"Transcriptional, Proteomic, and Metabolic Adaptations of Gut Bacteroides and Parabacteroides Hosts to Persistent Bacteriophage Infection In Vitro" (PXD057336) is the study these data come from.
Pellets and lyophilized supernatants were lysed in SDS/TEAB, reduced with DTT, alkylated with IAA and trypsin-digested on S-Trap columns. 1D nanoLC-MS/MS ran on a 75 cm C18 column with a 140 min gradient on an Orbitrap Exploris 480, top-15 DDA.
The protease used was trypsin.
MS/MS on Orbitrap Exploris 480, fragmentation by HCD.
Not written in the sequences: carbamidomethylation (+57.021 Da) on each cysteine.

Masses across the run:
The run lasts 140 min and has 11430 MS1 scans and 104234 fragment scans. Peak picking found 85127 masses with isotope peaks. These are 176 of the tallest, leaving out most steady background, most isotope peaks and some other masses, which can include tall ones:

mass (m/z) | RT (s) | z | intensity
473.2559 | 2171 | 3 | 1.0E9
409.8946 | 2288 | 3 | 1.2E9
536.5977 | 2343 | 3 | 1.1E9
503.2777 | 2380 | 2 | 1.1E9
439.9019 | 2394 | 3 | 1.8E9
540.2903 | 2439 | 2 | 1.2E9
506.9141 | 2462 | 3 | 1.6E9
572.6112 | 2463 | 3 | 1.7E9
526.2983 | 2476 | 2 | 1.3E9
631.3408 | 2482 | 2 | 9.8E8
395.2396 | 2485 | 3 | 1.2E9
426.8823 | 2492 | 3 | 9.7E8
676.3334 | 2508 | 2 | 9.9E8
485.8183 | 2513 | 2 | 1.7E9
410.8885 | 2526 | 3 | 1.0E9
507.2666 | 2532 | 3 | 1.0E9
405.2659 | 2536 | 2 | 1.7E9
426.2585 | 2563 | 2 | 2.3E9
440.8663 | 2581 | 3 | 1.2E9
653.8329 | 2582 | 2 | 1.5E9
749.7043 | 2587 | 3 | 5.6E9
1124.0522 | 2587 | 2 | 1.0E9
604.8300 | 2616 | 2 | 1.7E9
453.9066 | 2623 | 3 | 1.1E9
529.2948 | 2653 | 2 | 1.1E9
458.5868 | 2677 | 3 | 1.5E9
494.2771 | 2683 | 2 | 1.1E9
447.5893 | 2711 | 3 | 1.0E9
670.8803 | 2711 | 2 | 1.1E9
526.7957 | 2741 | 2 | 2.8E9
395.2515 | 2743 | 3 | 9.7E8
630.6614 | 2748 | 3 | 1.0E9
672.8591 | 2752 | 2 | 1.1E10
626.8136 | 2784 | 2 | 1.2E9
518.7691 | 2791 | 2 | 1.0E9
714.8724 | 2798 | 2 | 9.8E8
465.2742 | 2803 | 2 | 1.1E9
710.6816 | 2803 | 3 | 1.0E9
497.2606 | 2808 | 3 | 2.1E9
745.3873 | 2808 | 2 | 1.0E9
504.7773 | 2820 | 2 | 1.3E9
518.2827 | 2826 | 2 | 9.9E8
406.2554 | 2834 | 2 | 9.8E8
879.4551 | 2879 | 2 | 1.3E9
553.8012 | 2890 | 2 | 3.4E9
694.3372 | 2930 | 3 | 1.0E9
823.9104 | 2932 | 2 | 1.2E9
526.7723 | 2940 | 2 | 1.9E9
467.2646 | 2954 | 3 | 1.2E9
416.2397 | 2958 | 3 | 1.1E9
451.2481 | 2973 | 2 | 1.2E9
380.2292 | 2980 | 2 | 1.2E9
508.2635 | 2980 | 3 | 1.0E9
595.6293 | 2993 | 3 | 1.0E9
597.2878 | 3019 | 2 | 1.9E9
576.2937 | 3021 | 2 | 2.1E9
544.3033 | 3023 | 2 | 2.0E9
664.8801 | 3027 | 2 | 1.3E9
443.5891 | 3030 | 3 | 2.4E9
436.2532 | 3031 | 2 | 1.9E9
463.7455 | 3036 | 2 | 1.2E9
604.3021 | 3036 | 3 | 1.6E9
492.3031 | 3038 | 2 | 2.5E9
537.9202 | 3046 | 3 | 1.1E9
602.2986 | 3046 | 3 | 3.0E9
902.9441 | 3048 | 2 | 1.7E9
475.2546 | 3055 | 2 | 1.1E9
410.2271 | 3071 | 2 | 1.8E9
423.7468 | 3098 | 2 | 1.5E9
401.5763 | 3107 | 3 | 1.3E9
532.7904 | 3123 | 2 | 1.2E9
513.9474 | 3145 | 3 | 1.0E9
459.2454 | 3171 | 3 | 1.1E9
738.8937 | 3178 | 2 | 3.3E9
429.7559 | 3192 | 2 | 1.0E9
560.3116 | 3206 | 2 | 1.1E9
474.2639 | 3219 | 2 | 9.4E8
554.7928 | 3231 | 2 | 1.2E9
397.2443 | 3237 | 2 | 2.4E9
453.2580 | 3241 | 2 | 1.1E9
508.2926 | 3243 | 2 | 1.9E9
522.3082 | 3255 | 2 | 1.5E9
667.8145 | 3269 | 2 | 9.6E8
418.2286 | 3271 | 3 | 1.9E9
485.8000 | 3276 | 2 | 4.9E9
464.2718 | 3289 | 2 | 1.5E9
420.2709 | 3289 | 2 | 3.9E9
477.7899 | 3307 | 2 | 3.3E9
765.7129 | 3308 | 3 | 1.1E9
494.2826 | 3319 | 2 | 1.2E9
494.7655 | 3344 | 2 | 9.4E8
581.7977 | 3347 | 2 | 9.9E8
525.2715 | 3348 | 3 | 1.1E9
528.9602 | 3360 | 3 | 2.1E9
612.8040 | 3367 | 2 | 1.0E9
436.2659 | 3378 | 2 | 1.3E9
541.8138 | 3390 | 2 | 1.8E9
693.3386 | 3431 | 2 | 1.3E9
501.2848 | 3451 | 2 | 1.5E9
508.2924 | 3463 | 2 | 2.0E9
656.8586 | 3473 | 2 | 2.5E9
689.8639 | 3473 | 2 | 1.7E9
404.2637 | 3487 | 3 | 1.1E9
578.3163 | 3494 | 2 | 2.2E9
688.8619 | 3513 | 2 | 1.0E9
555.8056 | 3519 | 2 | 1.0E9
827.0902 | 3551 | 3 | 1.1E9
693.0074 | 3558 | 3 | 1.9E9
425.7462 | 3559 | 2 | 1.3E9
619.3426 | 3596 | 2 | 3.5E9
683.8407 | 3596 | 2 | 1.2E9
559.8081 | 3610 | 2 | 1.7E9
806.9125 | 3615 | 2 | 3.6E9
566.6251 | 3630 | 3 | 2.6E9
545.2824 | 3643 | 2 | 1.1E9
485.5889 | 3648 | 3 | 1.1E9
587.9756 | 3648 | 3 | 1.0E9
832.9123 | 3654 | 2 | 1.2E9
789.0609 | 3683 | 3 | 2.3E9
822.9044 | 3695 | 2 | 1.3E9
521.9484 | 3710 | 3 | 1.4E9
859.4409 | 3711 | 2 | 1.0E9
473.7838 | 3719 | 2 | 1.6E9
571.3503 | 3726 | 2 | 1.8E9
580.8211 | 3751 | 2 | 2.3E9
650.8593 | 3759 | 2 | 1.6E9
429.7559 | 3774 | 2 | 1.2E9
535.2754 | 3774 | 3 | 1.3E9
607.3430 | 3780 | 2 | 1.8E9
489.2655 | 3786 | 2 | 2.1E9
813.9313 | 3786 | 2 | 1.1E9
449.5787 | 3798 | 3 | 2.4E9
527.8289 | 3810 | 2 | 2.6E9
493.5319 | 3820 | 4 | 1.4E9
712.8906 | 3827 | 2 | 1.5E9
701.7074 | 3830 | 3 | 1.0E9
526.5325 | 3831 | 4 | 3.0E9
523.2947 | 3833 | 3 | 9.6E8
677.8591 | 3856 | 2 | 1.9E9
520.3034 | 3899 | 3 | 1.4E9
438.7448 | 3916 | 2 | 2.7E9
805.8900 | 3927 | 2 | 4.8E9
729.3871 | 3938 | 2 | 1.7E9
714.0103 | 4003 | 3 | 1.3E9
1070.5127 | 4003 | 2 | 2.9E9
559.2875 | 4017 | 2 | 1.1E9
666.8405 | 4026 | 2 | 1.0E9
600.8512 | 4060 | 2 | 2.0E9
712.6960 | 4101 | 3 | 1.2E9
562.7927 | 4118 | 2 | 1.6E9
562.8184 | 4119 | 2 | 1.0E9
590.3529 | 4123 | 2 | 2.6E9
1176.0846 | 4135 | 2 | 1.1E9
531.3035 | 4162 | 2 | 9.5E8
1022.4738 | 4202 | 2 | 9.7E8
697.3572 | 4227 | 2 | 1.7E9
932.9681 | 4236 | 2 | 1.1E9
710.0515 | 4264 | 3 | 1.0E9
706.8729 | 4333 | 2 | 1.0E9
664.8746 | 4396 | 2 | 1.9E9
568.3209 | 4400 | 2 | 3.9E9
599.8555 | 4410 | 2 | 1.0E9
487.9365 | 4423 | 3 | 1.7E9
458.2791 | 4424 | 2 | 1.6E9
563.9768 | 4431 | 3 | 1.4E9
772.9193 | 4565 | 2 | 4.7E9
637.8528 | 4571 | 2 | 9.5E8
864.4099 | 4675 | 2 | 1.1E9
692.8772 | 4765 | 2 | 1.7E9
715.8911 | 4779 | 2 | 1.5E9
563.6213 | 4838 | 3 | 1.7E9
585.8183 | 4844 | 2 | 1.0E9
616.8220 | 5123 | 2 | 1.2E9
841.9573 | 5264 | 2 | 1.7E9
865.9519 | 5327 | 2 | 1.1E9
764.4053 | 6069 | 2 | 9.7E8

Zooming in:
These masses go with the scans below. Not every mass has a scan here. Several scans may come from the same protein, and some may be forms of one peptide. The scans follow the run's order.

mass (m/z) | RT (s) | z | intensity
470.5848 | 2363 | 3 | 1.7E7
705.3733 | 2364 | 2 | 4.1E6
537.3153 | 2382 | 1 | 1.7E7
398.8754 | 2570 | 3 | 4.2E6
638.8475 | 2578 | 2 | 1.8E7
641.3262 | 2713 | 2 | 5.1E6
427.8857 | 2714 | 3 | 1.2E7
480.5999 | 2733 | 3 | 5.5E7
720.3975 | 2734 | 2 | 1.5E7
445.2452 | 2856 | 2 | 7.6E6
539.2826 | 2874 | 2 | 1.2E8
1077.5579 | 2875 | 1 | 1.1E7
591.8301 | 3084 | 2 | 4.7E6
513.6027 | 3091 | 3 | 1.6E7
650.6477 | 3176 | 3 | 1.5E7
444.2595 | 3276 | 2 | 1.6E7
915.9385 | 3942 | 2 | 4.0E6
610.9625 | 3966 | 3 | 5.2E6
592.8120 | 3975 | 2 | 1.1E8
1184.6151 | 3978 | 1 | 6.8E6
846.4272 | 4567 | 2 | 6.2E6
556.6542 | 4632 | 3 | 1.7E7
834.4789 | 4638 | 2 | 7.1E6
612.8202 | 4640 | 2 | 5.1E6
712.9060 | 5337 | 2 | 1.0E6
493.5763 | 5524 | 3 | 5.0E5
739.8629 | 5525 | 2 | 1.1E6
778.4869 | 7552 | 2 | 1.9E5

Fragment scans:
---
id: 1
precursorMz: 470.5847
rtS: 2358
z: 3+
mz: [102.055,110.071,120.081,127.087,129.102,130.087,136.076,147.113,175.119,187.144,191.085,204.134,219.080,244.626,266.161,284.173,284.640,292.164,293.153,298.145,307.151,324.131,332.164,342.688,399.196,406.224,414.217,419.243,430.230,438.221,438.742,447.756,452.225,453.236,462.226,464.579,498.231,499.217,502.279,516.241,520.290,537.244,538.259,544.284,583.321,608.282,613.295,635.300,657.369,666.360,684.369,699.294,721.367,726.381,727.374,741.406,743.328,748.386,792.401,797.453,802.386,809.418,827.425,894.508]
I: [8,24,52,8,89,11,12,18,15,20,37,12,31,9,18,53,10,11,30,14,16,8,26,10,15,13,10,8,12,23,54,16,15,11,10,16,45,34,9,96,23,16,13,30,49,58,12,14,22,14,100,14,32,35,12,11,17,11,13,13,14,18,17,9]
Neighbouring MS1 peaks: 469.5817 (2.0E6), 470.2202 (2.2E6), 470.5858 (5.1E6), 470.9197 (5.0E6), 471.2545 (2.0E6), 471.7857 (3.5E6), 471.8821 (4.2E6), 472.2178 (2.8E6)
Fragment ions:
147.113,y1 +K
284.173,y2 +H
399.196,y3 +D
583.321,y5 +IA
292.164,y5(2+)
684.369,y6 +T
342.688,y6(2+)
797.453,y7 +L
894.508,y8 +P
447.756,y8(2+)
516.241,b5
613.295,b6 +P
307.151,b6(2+)
726.381,b7 +L
827.425,b8 +T
414.217,b8(2+)
129.102,y1-H2O
130.087,y1-NH3
266.161,y2-H2O
452.225,y4-H2O
666.360,y6-H2O
498.231,b5-H2O
499.217,b5-NH3
809.418,b8-H2O
464.579,p-H2O(3+)
324.131,ADH internal
110.071,Imm-H
Proposed peptide: KADNSPLTIADHK
P(correct): 0.99
Probable second peptide in the scan: M[Oxidation]AIANTM[Oxidation]R [z=2] - y1 175.119, b2 219.080, b3 332.164, y4 537.244, y5 608.282, y6 721.367, y7 792.401

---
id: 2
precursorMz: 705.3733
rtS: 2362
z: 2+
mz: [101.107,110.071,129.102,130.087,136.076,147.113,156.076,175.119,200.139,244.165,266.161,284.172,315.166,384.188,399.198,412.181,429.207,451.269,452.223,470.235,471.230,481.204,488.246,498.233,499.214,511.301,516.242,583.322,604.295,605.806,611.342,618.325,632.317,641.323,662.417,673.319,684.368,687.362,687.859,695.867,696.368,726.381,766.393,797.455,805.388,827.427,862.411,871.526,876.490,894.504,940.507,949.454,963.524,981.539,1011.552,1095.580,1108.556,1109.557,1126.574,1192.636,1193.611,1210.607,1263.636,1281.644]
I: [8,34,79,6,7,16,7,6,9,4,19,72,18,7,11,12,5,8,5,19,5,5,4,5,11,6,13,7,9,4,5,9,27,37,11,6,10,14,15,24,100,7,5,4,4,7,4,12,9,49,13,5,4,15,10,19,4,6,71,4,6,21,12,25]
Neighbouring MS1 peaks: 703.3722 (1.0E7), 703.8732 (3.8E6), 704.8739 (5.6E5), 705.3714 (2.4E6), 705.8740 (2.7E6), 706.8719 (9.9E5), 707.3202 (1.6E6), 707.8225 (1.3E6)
Same neutral mass as scan 1, in a different charge state and at about the same time. Recurring here: that scan's b8, y1, y2, y3, y5, y6, y7 and y8.
Fragment ions:
147.113,y1 +K
284.172,y2 +H
399.198,y3 +D
470.235,y4 +A
583.322,y5 +I
684.368,y6 +T
797.455,y7 +L
894.504,y8 +P
981.539,y9 +S
1095.580,y10 +N
1210.607,y11 +D
605.806,y11(2+)
1281.644,y12 +A
641.323,y12(2+)
200.139,b2 +KA
315.166,b3 +D
429.207,b4 +N
516.242,b5 +S
726.381,b7 +PL
827.427,b8 +T
940.507,b9 +I
1011.552,b10 +A
1126.574,b11 +D
1263.636,b12 +H
632.317,b12(2+)
129.102,y1-H2O
130.087,y1-NH3
266.161,y2-H2O
452.223,y4-H2O
876.490,y8-H2O
963.524,y9-H2O
412.181,b4-NH3
498.233,b5-H2O
499.214,b5-NH3
1108.556,b11-H2O
1109.557,b11-NH3
101.107,a1
488.246,a5
696.368,p-H2O(2+)
611.342,PLTIAD internal
110.071,Imm-H
Proposed peptide: KADNSPLTIADHK
P(correct): 0.99

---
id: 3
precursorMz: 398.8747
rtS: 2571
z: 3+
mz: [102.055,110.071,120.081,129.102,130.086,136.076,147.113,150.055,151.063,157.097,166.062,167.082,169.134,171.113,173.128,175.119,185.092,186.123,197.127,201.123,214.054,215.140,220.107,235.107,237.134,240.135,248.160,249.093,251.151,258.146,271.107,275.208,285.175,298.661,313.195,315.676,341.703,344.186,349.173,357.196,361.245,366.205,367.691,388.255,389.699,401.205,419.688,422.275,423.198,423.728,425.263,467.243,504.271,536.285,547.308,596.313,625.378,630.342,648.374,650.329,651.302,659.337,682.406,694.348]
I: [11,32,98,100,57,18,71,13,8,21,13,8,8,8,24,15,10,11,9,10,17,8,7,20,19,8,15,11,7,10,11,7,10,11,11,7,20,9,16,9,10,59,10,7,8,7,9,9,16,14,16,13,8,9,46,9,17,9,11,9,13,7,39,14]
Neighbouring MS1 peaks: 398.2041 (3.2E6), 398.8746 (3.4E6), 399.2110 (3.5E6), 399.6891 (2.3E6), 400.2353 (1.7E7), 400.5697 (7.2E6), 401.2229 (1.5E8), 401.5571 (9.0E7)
Fragment ions:
147.113,y1 +K
349.173,y3 +SD
659.337,y6 +NT[Dehydrated]L
237.134,b2 +VH
423.198,b4 +AD
536.285,b5 +L
650.329,b6 +N
423.728,b8(2+) +T[Dehydrated]L
467.243,b9(2+) +S
129.102,y1-H2O
130.086,y1-NH3
110.071,Imm-H
Proposed peptide: VHADLNT[Dehydrated]LSDK
P(correct): 0.85
Not ruled out: something unlisted, probability 0.15

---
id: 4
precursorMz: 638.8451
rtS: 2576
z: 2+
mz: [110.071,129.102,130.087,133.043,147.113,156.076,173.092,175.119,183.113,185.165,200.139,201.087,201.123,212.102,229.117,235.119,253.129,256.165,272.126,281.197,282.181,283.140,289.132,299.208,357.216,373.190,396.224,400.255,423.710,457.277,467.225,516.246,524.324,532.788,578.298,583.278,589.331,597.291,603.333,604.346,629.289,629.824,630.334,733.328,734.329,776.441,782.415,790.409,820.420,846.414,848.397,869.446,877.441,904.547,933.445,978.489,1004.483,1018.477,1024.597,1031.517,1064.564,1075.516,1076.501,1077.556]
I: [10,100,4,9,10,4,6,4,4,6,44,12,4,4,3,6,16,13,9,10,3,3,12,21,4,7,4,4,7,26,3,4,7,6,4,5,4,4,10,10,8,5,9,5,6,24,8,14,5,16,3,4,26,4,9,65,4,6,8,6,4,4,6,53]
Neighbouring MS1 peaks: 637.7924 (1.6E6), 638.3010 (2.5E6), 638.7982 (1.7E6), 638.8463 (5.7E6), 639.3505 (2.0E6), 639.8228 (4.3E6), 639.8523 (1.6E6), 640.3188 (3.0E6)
Fragment ions:
147.113,y1 +K
457.277,y4 +PNV
604.346,y5 +F
790.409,y7 +GE
877.441,y8 +S
978.489,y9 +T
1077.556,y10 +V
603.333,y11(2+) +K
200.139,b2 +AK
299.208,b3 +V
400.255,b4 +T
820.420,b8
1031.517,b10 +PN
129.102,y1-H2O
130.087,y1-NH3
183.113,b2-NH3
281.197,b3-H2O
282.181,b3-NH3
630.334,p-NH3(2+)
201.123,VT internal
212.102,PN internal
Proposed peptide: AKVTSGEFPNVK
P(correct): 0.90
Probable second peptide in the scan: AEAASPLM[Oxidation]NEAR [z=2] - y1 175.119, b2 201.087, b3 272.126, y7 846.414, y8 933.445, y9 1004.483, y10 1075.516

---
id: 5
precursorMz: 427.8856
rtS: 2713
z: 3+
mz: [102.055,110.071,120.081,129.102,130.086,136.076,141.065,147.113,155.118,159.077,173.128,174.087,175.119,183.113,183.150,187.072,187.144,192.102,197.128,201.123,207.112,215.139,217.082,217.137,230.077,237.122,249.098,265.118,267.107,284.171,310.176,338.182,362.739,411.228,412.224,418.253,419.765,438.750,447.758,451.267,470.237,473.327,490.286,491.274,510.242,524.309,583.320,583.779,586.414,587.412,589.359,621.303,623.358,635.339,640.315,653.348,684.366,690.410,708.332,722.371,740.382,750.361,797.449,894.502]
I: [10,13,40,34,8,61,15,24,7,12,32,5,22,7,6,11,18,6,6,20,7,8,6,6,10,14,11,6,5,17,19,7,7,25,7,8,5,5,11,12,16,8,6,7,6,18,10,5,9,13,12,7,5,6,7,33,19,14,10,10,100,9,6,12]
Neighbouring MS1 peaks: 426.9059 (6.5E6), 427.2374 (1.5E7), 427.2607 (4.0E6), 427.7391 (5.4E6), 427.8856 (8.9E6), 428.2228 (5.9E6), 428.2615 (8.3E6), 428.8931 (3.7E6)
Compared with scan 2, this peptide measures about 128.10 Da lighter. The peaks in common include scan 2's y1, y2, y4, y5, y6, y7 and y8. Shifted by that mass: that scan's b3 to 187.072 (b2 here).
Fragment ions:
147.113,y1 +K
284.171,y2 +H
470.237,y4 +AD
583.320,y5 +I
684.366,y6 +T
797.449,y7 +L
894.502,y8 +P
447.758,y8(2+)
491.274,y9(2+) +S
187.072,b2 +AD
129.102,y1-H2O
130.086,y1-NH3
438.750,y8-H2O(2+)
159.077,a2
110.071,Imm-H
Proposed peptide: ADNSPLTIADHK
P(correct): 0.99

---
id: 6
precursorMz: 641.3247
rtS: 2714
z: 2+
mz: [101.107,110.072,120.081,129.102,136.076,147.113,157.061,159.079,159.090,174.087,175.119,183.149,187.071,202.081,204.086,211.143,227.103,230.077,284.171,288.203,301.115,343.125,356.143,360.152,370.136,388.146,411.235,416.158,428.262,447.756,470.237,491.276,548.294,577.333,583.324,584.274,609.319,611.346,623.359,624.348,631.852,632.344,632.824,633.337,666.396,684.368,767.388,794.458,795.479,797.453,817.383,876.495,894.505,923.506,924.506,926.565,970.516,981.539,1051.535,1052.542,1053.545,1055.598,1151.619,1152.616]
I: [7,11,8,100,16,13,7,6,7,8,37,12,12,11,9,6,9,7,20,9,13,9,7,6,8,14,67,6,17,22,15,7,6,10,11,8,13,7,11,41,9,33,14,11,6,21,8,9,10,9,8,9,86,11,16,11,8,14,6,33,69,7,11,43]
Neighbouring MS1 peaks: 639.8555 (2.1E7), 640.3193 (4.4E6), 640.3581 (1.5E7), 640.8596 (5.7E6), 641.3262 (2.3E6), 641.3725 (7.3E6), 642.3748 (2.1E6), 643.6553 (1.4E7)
The same neutral mass as scan 5, in a different charge state and at about the same time. Shared peaks include scan 5's y2, y4, y5, y6, y7, y8, y8(2+) and y9(2+).
Fragment ions:
147.113,y1 +K
284.171,y2 +H
470.237,y4 +AD
583.324,y5 +I
684.368,y6 +T
797.453,y7 +L
894.505,y8 +P
447.756,y8(2+)
981.539,y9 +S
491.276,y9(2+)
548.294,y10(2+) +N
187.071,b2 +AD
301.115,b3 +N
388.146,b4 +S
129.102,y1-H2O
876.495,y8-H2O
370.136,b4-H2O
159.079,a2
360.152,a4
101.107,Imm-K
110.072,Imm-H
Proposed peptide: ADNSPLTIADHK
P(correct): 0.99

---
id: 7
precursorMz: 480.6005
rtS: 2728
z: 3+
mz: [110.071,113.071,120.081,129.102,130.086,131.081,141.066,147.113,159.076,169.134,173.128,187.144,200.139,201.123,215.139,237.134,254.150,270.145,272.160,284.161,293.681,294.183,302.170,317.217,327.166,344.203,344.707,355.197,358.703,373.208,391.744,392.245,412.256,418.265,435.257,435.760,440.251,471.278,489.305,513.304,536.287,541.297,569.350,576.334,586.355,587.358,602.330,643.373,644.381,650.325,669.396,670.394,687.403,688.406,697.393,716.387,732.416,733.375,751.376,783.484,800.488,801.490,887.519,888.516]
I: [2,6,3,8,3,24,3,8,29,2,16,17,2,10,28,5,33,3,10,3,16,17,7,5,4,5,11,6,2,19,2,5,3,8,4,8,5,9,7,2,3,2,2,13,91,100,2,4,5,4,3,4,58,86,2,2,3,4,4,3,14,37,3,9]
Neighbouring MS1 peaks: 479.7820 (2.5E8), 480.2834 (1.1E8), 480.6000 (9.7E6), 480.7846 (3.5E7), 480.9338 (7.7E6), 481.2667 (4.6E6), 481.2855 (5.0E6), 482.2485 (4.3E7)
Relative to scan 3, this peptide measures about 245.18 Da heavier. Shared peaks include scan 3's b2, b5, b6 and y1.
Fragment ions:
147.113,y1 +K
489.305,y4 +DKV
576.334,y5 +S
602.330,y11(2+)
237.134,b2 +VH
536.287,b5 +ADL
650.325,b6 +N
751.376,b7 +T
129.102,y1-H2O
130.086,y1-NH3
110.071,Imm-H
Proposed peptide: VHADLNTLSDKVK
P(correct): 0.90
Probable second peptide in the scan: ASITPATGIK [z=2] - b2 159.076, b3 272.160, y3 317.217, b4 373.208, y4 418.265, b6 541.297, y6 586.355, y7 687.403, y8 800.488, y9 887.519

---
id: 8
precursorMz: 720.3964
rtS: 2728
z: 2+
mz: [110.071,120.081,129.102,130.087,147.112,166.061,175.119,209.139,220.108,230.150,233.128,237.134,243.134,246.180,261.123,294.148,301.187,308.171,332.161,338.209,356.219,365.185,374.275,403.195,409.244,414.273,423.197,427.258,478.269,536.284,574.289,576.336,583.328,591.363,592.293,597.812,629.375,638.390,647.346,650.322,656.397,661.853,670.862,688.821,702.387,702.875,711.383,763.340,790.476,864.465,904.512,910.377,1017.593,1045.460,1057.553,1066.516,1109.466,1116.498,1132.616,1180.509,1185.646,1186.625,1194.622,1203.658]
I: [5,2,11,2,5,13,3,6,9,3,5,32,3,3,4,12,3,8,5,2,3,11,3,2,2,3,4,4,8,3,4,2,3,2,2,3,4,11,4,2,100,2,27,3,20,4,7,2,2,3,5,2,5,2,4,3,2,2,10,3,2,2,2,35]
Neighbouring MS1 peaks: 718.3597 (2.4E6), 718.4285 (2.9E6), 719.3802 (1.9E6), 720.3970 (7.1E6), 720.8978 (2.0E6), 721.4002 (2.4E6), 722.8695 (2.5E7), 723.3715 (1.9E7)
Same neutral mass as scan 7, at another charge and at about the same time. Recurring here: that scan's b2, b5, b6, y1 and y5.
Fragment ions:
147.112,y1 +K
246.180,y2 +V
374.275,y3 +K
576.336,y5 +SD
790.476,y7 +TL
904.512,y8 +N
1017.593,y9 +L
1132.616,y10 +D
1203.658,y11 +A
670.862,y12(2+) +H
237.134,b2 +VH
308.171,b3 +A
423.197,b4 +D
536.284,b5 +L
650.322,b6 +N
864.465,b8 +TL
1066.516,b10 +SD
1194.622,b11 +K
597.812,b11(2+)
647.346,b12(2+) +V
129.102,y1-H2O
130.087,y1-NH3
1185.646,y11-H2O
1186.625,y11-NH3
661.853,y12-H2O(2+)
209.139,a2
711.383,p-H2O(2+)
110.071,Imm-H
Proposed peptide: VHADLNTLSDKVK
P(correct): 0.99

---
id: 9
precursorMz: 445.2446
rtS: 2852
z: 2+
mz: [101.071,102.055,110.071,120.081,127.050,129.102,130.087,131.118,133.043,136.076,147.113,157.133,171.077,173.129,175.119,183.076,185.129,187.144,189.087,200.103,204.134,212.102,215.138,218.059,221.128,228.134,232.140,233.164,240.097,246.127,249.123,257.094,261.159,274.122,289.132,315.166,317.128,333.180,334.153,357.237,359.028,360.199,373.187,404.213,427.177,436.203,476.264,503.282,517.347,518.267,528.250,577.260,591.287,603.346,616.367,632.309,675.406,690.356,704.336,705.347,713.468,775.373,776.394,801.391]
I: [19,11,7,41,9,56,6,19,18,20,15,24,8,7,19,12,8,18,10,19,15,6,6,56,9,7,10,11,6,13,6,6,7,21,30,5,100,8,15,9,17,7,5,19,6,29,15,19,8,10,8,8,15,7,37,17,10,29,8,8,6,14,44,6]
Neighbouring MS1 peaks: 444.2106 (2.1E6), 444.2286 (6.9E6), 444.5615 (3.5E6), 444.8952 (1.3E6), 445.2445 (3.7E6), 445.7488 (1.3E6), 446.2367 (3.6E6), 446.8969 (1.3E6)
Fragment ions:
147.113,y1 +K
204.134,y2 +G
333.180,y3 +E
404.213,y4 +A
503.282,y5 +V
616.367,y6 +L
776.394,y7 +C
274.122,b2 +IC
129.102,y1-H2O
130.087,y1-NH3
315.166,y3-H2O
246.127,a2
102.055,Imm-E
133.043,Imm-C(cam)
Proposed peptide: ICLVAEGK
P(correct): 0.99

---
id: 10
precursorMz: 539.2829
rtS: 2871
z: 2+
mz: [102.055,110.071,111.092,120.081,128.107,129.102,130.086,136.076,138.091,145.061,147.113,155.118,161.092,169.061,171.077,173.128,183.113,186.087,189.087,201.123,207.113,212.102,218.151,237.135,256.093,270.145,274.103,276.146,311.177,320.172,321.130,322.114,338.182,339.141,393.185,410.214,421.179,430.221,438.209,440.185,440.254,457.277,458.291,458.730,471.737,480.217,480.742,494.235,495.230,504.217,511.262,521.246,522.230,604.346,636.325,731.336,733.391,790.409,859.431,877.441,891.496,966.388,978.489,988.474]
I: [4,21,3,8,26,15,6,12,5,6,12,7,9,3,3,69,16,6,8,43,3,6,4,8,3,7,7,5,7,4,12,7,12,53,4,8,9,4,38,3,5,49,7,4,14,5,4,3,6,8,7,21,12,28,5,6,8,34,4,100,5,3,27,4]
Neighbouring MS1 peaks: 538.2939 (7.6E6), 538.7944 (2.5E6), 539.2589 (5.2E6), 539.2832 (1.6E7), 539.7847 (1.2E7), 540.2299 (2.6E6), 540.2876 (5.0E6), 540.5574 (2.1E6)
Relative to scan 4, this peptide measures about 199.12 Da lighter. The peaks in common include that scan's y1, y4, y5, y7, y8 and y9.
Fragment ions:
147.113,y1 +K
457.277,y4 +PNV
604.346,y5 +F
733.391,y6 +E
790.409,y7 +G
877.441,y8 +S
978.489,y9 +T
201.123,b2 +VT
129.102,y1-H2O
130.086,y1-NH3
440.254,y4-NH3
859.431,y8-H2O
430.221,y8-H2O(2+)
480.742,y9-H2O(2+)
183.113,b2-H2O
270.145,b3-H2O
173.128,a2
145.061,SG internal
161.092,TS-CO internal
171.077,TS-H2O internal
189.087,TS internal
212.102,PN internal
256.093,SGE-H2O internal
274.103,SGE internal
102.055,Imm-E
120.081,Imm-F
Proposed peptide: VTSGEFPNVK
P(correct): 0.99

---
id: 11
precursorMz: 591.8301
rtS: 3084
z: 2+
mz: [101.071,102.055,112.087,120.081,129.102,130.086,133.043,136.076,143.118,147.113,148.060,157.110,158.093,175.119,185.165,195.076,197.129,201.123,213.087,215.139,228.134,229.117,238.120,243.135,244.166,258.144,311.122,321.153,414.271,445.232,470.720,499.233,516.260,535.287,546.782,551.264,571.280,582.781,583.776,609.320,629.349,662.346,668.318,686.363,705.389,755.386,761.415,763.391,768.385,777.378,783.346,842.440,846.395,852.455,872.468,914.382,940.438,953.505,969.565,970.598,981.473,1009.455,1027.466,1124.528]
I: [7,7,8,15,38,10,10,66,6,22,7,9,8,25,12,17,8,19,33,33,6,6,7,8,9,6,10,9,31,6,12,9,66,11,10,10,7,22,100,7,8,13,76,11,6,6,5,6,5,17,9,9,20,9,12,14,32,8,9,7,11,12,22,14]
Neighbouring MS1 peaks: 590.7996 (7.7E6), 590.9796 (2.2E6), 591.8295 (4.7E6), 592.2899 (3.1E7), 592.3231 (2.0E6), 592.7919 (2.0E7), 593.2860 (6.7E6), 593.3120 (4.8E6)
Fragment ions:
147.113,y1 +K
842.440,y6
535.287,y9(2+) +GGI
228.134,b3 +LGG
761.415,b7
129.102,y1-H2O
130.086,y1-NH3
258.144,y2-NH3
143.118,a2
101.071,Imm-Q
102.055,Imm-E
120.081,Imm-F
136.076,Imm-Y
Proposed peptide: LGGIKEYFQK
P(correct): 0.90
Probable second peptide in the scan: RLMDIGCYR [z=2] - y1 175.119, b4 516.260, y5 668.318, b6 686.363, y6 783.346, b7 846.395, y7 914.382, b8 1009.455, y8 1027.466

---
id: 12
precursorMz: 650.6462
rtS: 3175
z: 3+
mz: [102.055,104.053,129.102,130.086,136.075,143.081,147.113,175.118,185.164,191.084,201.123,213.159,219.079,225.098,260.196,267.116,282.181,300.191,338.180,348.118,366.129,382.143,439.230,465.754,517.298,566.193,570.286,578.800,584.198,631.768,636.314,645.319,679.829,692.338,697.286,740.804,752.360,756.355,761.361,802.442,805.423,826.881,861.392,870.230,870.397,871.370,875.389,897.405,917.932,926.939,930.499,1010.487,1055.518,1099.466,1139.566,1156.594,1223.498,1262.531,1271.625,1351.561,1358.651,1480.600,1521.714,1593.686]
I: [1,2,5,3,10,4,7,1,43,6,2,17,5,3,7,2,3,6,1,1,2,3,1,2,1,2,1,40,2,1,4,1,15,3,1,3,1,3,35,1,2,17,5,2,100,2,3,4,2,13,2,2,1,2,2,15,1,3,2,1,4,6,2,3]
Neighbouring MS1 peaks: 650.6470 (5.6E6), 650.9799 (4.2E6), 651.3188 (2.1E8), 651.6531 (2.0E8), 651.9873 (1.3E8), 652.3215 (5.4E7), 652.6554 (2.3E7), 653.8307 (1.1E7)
Fragment ions:
175.118,y1 +R
692.338,y5
805.423,y6 +I
1055.518,y8 +SY
756.355,y12(2+)
225.098,b2 +SH
338.180,b3 +L
439.230,b4 +T
102.055,Imm-E
104.053,Imm-M
136.075,Imm-Y
Proposed peptide: SHLTPETESYIEEMKR
P(correct): 0.90
Probable second peptide in the scan: VLSMYSDPEQREQEIK [z=3] - y1 147.113, b2 213.159, y2 260.196, b3 300.191, y4 517.298, y6 802.442, y7 930.499, y9 1156.594, y10 1271.625, y11 1358.651, y12 1521.714

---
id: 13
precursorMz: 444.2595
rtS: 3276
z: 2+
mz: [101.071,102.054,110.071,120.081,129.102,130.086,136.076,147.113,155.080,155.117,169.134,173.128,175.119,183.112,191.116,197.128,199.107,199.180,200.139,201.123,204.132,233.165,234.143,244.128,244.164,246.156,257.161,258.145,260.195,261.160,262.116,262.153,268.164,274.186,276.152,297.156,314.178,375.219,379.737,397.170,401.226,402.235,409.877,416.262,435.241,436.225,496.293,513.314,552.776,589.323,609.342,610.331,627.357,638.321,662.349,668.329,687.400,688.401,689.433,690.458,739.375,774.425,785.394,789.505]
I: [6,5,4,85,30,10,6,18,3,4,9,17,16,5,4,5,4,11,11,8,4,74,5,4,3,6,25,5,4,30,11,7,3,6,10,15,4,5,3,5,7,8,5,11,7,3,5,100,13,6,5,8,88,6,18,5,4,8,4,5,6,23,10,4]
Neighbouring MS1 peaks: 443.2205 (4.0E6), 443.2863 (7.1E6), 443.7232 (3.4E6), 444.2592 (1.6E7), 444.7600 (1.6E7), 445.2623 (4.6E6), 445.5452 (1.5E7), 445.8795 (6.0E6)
Fragment ions:
175.119,y1 +R
246.156,y2 +A
416.262,y4 +GI
513.314,y5 +P
257.161,y5(2+)
627.357,y6 +N
774.425,y7 +F
261.160,b2 +LF
496.293,y5-NH3
610.331,y6-NH3
233.165,a2
155.080,PG internal
262.116,FN internal
268.164,PGI internal
120.081,Imm-F
Proposed peptide: LFNPGIAR
P(correct): 0.99

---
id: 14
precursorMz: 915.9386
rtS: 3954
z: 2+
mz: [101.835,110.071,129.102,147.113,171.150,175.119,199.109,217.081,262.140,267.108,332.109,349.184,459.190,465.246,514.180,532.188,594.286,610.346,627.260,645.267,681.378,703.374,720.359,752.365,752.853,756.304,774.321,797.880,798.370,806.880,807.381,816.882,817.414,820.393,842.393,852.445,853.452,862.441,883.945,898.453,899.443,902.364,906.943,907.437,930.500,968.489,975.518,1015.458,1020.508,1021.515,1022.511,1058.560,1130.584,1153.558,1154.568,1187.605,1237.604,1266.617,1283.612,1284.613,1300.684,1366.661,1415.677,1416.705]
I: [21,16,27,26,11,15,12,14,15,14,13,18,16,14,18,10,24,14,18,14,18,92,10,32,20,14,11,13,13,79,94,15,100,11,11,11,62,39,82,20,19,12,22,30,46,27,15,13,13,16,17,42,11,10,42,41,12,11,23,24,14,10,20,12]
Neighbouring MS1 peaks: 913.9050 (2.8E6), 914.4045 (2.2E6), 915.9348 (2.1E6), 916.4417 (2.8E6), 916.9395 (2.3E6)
Fragment ions:
175.119,y1 +R
610.346,y6
681.378,y7 +A
968.489,y10 +DTA
1154.568,y11 +W
1283.612,y12 +E
806.880,y15(2+) +PTM
842.393,y16(2+) +A
797.880,y15-H2O(2+)
798.370,y15-NH3(2+)
459.190,PTME internal
645.267,PTMEW internal
110.071,Imm-H
807.381,y15(2+) 13C
1284.613,y12 13C
Proposed peptide: FAPTMEWDTAAGHAVAR
P(correct): 0.90

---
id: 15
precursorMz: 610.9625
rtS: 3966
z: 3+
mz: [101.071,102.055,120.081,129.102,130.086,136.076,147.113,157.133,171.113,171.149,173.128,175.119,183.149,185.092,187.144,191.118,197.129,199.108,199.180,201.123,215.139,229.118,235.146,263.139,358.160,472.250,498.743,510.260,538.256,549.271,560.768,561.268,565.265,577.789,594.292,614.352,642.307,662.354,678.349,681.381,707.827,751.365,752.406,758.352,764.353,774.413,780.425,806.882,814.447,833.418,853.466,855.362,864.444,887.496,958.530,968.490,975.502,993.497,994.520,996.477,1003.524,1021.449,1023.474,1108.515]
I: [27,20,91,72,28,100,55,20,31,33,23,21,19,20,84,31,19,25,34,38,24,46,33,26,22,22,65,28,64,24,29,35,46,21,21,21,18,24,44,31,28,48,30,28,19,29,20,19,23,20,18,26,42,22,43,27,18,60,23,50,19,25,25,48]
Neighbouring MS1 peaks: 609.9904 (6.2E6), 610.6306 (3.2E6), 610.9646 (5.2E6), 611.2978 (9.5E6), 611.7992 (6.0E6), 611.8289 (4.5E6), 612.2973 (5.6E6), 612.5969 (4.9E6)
The same neutral mass as scan 14, at another charge and at about the same time. Recurring here: that scan's y1, y7, y10 and y15(2+).
Fragment ions:
175.119,y1 +R
681.381,y7
752.406,y8 +A
853.466,y9 +T
968.490,y10 +D
577.789,y11(2+) +W
642.307,y12(2+) +E
707.827,y13(2+) +M
758.352,y14(2+) +T
806.882,y15(2+) +P
538.256,y15(3+)
191.118,a2
102.055,Imm-E
120.081,Imm-F
Proposed peptide: FAPTMEWDTAAGHAVAR
P(correct): 0.90

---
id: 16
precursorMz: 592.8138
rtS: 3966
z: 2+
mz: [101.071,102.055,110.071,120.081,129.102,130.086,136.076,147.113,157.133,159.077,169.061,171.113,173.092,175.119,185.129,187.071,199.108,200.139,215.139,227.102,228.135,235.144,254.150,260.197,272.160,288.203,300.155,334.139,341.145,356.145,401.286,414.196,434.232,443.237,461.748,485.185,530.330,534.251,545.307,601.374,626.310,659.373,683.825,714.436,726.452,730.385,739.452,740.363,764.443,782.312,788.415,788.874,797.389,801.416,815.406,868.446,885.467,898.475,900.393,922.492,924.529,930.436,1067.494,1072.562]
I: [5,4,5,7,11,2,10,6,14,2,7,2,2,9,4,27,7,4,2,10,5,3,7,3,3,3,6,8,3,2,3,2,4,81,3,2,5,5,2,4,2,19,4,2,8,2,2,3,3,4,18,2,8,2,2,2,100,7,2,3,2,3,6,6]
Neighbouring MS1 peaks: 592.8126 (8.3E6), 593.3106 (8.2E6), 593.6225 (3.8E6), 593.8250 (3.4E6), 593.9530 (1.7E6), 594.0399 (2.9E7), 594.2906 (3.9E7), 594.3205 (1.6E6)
Fragment ions:
175.119,y1 +R
288.203,y2 +L
401.286,y3 +I
530.330,y4 +E
659.373,y5 +E
788.415,y6 +E
885.467,y7 +P
443.237,y7(2+)
187.071,b2 +EG
300.155,b3 +I
868.446,y7-NH3
434.232,y7-H2O(2+)
169.061,b2-H2O
102.055,a1
159.077,a2
272.160,a3
171.113,GI internal
199.108,PE-CO internal
227.102,PE internal
356.145,PEE internal
485.185,PEEE internal
Proposed peptide: EGIPEEEILR
P(correct): 0.99
Probable second peptide in the scan: HLGPDM[Oxidation]DVPAGDIGVGGR [z=3] - y8 730.385, b7 782.312, y9 801.416, y10 898.475

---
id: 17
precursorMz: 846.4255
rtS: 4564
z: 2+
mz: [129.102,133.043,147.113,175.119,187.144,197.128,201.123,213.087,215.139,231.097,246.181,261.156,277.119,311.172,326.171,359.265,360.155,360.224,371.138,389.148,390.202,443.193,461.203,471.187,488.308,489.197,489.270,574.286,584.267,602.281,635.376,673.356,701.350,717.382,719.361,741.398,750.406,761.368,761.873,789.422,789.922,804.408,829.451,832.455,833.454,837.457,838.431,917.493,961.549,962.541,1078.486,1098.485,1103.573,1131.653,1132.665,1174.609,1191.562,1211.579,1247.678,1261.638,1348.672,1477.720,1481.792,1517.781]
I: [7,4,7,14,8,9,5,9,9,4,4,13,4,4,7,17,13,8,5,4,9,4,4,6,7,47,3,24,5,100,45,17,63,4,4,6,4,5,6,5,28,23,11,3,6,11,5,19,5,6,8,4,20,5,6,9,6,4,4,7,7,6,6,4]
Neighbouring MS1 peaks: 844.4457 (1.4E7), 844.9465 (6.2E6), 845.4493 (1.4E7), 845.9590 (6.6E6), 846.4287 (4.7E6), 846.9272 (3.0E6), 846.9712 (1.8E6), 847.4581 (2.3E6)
Fragment ions:
147.113,y1 +K
261.156,y3 +GG
360.224,y4 +V
717.382,y7 +EEV
804.408,y8 +S
917.493,y9 +L
1103.573,y10 +W
1174.609,y11 +A
1261.638,y12 +S
1348.672,y13 +S
1477.720,y14 +E
215.139,b2 +IT
129.102,y1-H2O
197.128,b2-H2O
326.171,b3-H2O
187.144,a2
Proposed peptide: ITESSAWLSEEVVGGK
P(correct): 0.99

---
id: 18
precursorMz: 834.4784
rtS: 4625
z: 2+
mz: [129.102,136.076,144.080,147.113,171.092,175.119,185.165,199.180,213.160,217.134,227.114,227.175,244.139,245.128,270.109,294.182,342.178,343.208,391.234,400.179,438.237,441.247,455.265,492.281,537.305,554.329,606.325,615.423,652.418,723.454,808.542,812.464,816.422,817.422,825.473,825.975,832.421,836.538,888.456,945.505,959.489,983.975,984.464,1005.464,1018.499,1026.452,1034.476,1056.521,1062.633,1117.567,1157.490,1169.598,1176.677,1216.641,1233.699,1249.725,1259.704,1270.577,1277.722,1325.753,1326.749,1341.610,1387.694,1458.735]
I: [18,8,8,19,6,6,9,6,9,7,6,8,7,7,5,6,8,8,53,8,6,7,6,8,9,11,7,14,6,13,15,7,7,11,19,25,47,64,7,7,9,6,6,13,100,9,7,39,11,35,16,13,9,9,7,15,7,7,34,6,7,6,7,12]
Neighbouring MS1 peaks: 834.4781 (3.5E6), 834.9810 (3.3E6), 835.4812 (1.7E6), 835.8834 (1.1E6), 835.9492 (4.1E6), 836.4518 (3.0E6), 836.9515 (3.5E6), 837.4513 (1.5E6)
Fragment ions:
147.113,y1 +K
294.182,y2 +F
391.234,y3 +P
492.281,y4 +T
606.325,y5 +N
832.421,y7 +PE
945.505,y8 +I
1325.753,y12
244.139,b2 +SR
343.208,b3 +V
652.418,b6 +PVL
723.454,b7 +A
836.538,b8 +I
1062.633,b10 +PE
1176.677,b11 +N
1277.722,b12 +T
129.102,y1-H2O
227.114,b2-NH3
1259.704,b12-H2O
808.542,a8
1249.725,a12
825.473,p-H2O(2+)
185.165,VL-CO internal
213.160,VL internal
217.134,PF-CO internal
245.128,PF internal
825.975,p-H2O(2+) 13C
1326.749,y12 13C
Proposed peptide: SRVPVLAIPENTPFK
P(correct): 0.99
Probable second peptide in the scan: DGGVAIMSTGFGEGESR [z=2] - y1 175.119, y10 1026.452, y11 1157.490, y12 1270.577, y13 1341.610

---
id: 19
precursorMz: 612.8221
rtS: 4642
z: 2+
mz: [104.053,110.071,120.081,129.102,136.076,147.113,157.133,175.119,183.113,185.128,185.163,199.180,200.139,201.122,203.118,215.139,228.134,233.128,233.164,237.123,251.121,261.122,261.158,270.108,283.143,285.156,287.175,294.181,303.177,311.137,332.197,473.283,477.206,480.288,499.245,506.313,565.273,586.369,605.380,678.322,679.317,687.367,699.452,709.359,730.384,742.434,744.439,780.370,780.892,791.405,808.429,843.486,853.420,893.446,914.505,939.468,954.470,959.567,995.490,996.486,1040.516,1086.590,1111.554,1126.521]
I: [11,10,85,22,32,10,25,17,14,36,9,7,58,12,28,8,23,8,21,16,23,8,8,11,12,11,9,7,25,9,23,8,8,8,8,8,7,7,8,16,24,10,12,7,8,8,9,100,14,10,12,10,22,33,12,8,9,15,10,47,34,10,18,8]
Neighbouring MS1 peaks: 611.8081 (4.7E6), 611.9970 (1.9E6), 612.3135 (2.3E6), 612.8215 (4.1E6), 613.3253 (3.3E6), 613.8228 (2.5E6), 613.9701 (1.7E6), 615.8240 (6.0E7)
Fragment ions:
175.119,y1 +R
303.177,y2 +Q
565.273,y4 +FD
679.317,y5 +N
780.370,y6 +T
893.446,y7 +I
1040.516,y8 +F
1111.554,y9 +A
185.128,b2 +IA
332.197,b3 +F
157.133,a2
120.081,Imm-F
Proposed peptide: IAFITNFDQR
P(correct): 0.95

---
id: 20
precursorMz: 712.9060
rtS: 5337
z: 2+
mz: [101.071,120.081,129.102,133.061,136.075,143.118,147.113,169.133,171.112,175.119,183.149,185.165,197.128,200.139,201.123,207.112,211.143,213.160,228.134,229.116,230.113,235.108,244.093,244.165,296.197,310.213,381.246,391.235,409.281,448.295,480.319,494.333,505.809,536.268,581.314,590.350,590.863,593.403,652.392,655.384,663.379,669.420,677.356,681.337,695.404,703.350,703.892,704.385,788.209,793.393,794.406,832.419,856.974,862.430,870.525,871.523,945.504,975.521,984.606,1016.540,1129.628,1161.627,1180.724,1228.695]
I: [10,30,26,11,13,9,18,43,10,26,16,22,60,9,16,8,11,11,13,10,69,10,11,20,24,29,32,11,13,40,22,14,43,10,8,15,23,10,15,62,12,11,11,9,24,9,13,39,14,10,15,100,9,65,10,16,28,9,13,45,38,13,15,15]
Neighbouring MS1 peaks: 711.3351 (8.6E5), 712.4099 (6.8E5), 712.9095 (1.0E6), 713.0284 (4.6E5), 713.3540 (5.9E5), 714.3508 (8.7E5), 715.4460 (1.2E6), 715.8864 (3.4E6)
Against scan 18, the neutral mass is about 243.14 Da lighter. Recurring here: that scan's y1, y3, y7 and y8. Moved by the same mass: scan 18's b6 to 409.281 (b4 here), b7 to 480.319 (b5 here), b8 to 593.403 (b6 here).
Fragment ions:
147.113,y1 +K
391.235,y3 +PF
832.419,y7
945.504,y8 +I
1016.540,y9 +A
1129.628,y10 +L
1228.695,y11 +V
663.379,y12(2+) +P
197.128,b2 +VP
296.197,b3 +V
409.281,b4 +L
480.319,b5 +A
593.403,b6 +I
129.102,y1-H2O
169.133,a2
310.213,PVL internal
494.333,PVLAI internal
120.081,Imm-F
Proposed peptide: VPVLAIPENTPFK
P(correct): 0.90

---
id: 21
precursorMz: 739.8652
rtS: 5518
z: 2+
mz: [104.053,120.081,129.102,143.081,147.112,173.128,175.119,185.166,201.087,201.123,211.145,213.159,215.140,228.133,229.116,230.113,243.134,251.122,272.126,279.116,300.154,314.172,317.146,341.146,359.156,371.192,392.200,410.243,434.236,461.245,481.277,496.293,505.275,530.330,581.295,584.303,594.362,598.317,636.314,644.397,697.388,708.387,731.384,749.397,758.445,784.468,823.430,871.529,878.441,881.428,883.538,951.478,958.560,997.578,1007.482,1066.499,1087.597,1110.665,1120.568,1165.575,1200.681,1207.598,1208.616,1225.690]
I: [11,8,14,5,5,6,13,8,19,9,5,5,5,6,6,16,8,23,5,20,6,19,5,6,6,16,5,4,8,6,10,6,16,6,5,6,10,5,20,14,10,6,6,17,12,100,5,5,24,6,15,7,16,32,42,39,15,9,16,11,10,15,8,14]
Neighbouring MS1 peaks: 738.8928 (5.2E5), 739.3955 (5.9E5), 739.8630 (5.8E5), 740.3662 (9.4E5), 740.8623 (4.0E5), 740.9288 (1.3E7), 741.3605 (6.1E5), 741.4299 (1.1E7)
Fragment ions:
175.119,y1 +R
434.236,y4 +SAT
505.275,y5 +A
636.314,y6 +M
749.397,y7 +L
878.441,y8 +E
1007.482,y9 +E
1120.568,y10 +L
1207.598,y11 +S
272.126,b3 +GDV
359.156,b4 +S
731.384,y7-H2O
341.146,b4-H2O
230.113,ASA internal
104.053,Imm-M
Proposed peptide: GDVSLEELMASATR
P(correct): 0.99
Probable second peptide in the scan: MFLESINPSLISK [z=2] - y1 147.112, b2 279.116, b3 392.200, y6 644.397, y7 758.445, y8 871.529, y9 958.560, y10 1087.597, y11 1200.681

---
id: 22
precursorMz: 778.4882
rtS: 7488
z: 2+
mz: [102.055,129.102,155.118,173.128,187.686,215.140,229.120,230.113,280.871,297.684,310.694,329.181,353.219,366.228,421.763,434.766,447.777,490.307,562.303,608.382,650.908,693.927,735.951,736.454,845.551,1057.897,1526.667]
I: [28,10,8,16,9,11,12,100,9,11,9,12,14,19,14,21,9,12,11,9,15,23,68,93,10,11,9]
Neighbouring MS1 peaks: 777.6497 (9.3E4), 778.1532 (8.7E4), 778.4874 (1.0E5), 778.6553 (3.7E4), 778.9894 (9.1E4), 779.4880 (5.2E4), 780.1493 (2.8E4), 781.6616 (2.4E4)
Fragment ions: no assignments
Proposed peptide: no reliable match

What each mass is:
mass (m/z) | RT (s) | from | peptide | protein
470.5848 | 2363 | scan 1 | KADNSPLTIADHK | cysQ
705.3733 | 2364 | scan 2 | KADNSPLTIADHK | cysQ
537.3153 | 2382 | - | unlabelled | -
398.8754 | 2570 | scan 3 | VHADLNT[Dehydrated]LSDK | Universal stress protein UspE (A0A6N2VXF6)
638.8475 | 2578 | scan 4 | AKVTSGEFPNVK | Universal stress protein UspE (A0A6N2VXF6)
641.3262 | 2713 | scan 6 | ADNSPLTIADHK | cysQ
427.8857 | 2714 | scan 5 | ADNSPLTIADHK | cysQ
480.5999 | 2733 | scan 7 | VHADLNTLSDKVK | Universal stress protein UspE (A0A6N2VXF6)
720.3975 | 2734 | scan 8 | VHADLNTLSDKVK | Universal stress protein UspE (A0A6N2VXF6)
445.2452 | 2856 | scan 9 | ICLVAEGK | cysQ
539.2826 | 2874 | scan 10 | VTSGEFPNVK | Universal stress protein UspE (A0A6N2VXF6)
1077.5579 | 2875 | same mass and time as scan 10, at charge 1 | VTSGEFPNVK | Universal stress protein UspE (A0A6N2VXF6)
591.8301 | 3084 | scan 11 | LGGIKEYFQK | Universal stress protein UspE (A0A6N2VXF6)
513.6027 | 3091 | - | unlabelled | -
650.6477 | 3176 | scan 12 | SHLTPETESYIEEMKR | cysQ
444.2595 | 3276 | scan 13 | LFNPGIAR | Universal stress protein UspE (A0A6N2VXF6)
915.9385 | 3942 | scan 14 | FAPTMEWDTAAGHAVAR | cysQ
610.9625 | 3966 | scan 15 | FAPTMEWDTAAGHAVAR | cysQ
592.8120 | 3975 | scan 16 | EGIPEEEILR | Universal stress protein UspE (A0A6N2VXF6)
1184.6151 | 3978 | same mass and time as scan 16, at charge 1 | EGIPEEEILR | Universal stress protein UspE (A0A6N2VXF6)
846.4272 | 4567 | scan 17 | ITESSAWLSEEVVGGK | Universal stress protein UspE (A0A6N2VXF6)
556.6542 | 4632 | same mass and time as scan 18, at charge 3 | SRVPVLAIPENTPFK | Universal stress protein UspE (A0A6N2VXF6)
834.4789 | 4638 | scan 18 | SRVPVLAIPENTPFK | Universal stress protein UspE (A0A6N2VXF6)
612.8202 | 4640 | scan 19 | IAFITNFDQR | Universal stress protein UspE (A0A6N2VXF6)
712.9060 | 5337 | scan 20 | VPVLAIPENTPFK | Universal stress protein UspE (A0A6N2VXF6)
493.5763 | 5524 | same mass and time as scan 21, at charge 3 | GDVSLEELMASATR | cysQ
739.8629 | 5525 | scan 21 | GDVSLEELMASATR | cysQ
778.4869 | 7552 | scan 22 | unlabelled | -

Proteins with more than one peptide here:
- Scans 1, 2, 5, 6, 9, 12, 14, 15 and 21: 6 peptides of 3'(2'),5'-bisphosphate nucleotidase CysQ (cysQ, A0AAQ0RTL5, Bacteroides intestinalis). These scans cover residues 36-48, 146-159, 176-191, 207-214 and 221-237 of its 273 residues.
- Scans 3, 4, 7, 8, 10, 11, 13, 16, 17, 18, 19 and 20: 11 peptides of Universal stress protein UspE (BILFYP9_02972, A0A6N2VXF6, Bacteroides intestinalis). These scans cover residues 61-76, 153-177, 184-193, 229-243, 251-260, 296-305 and 351-358 of its 376 residues.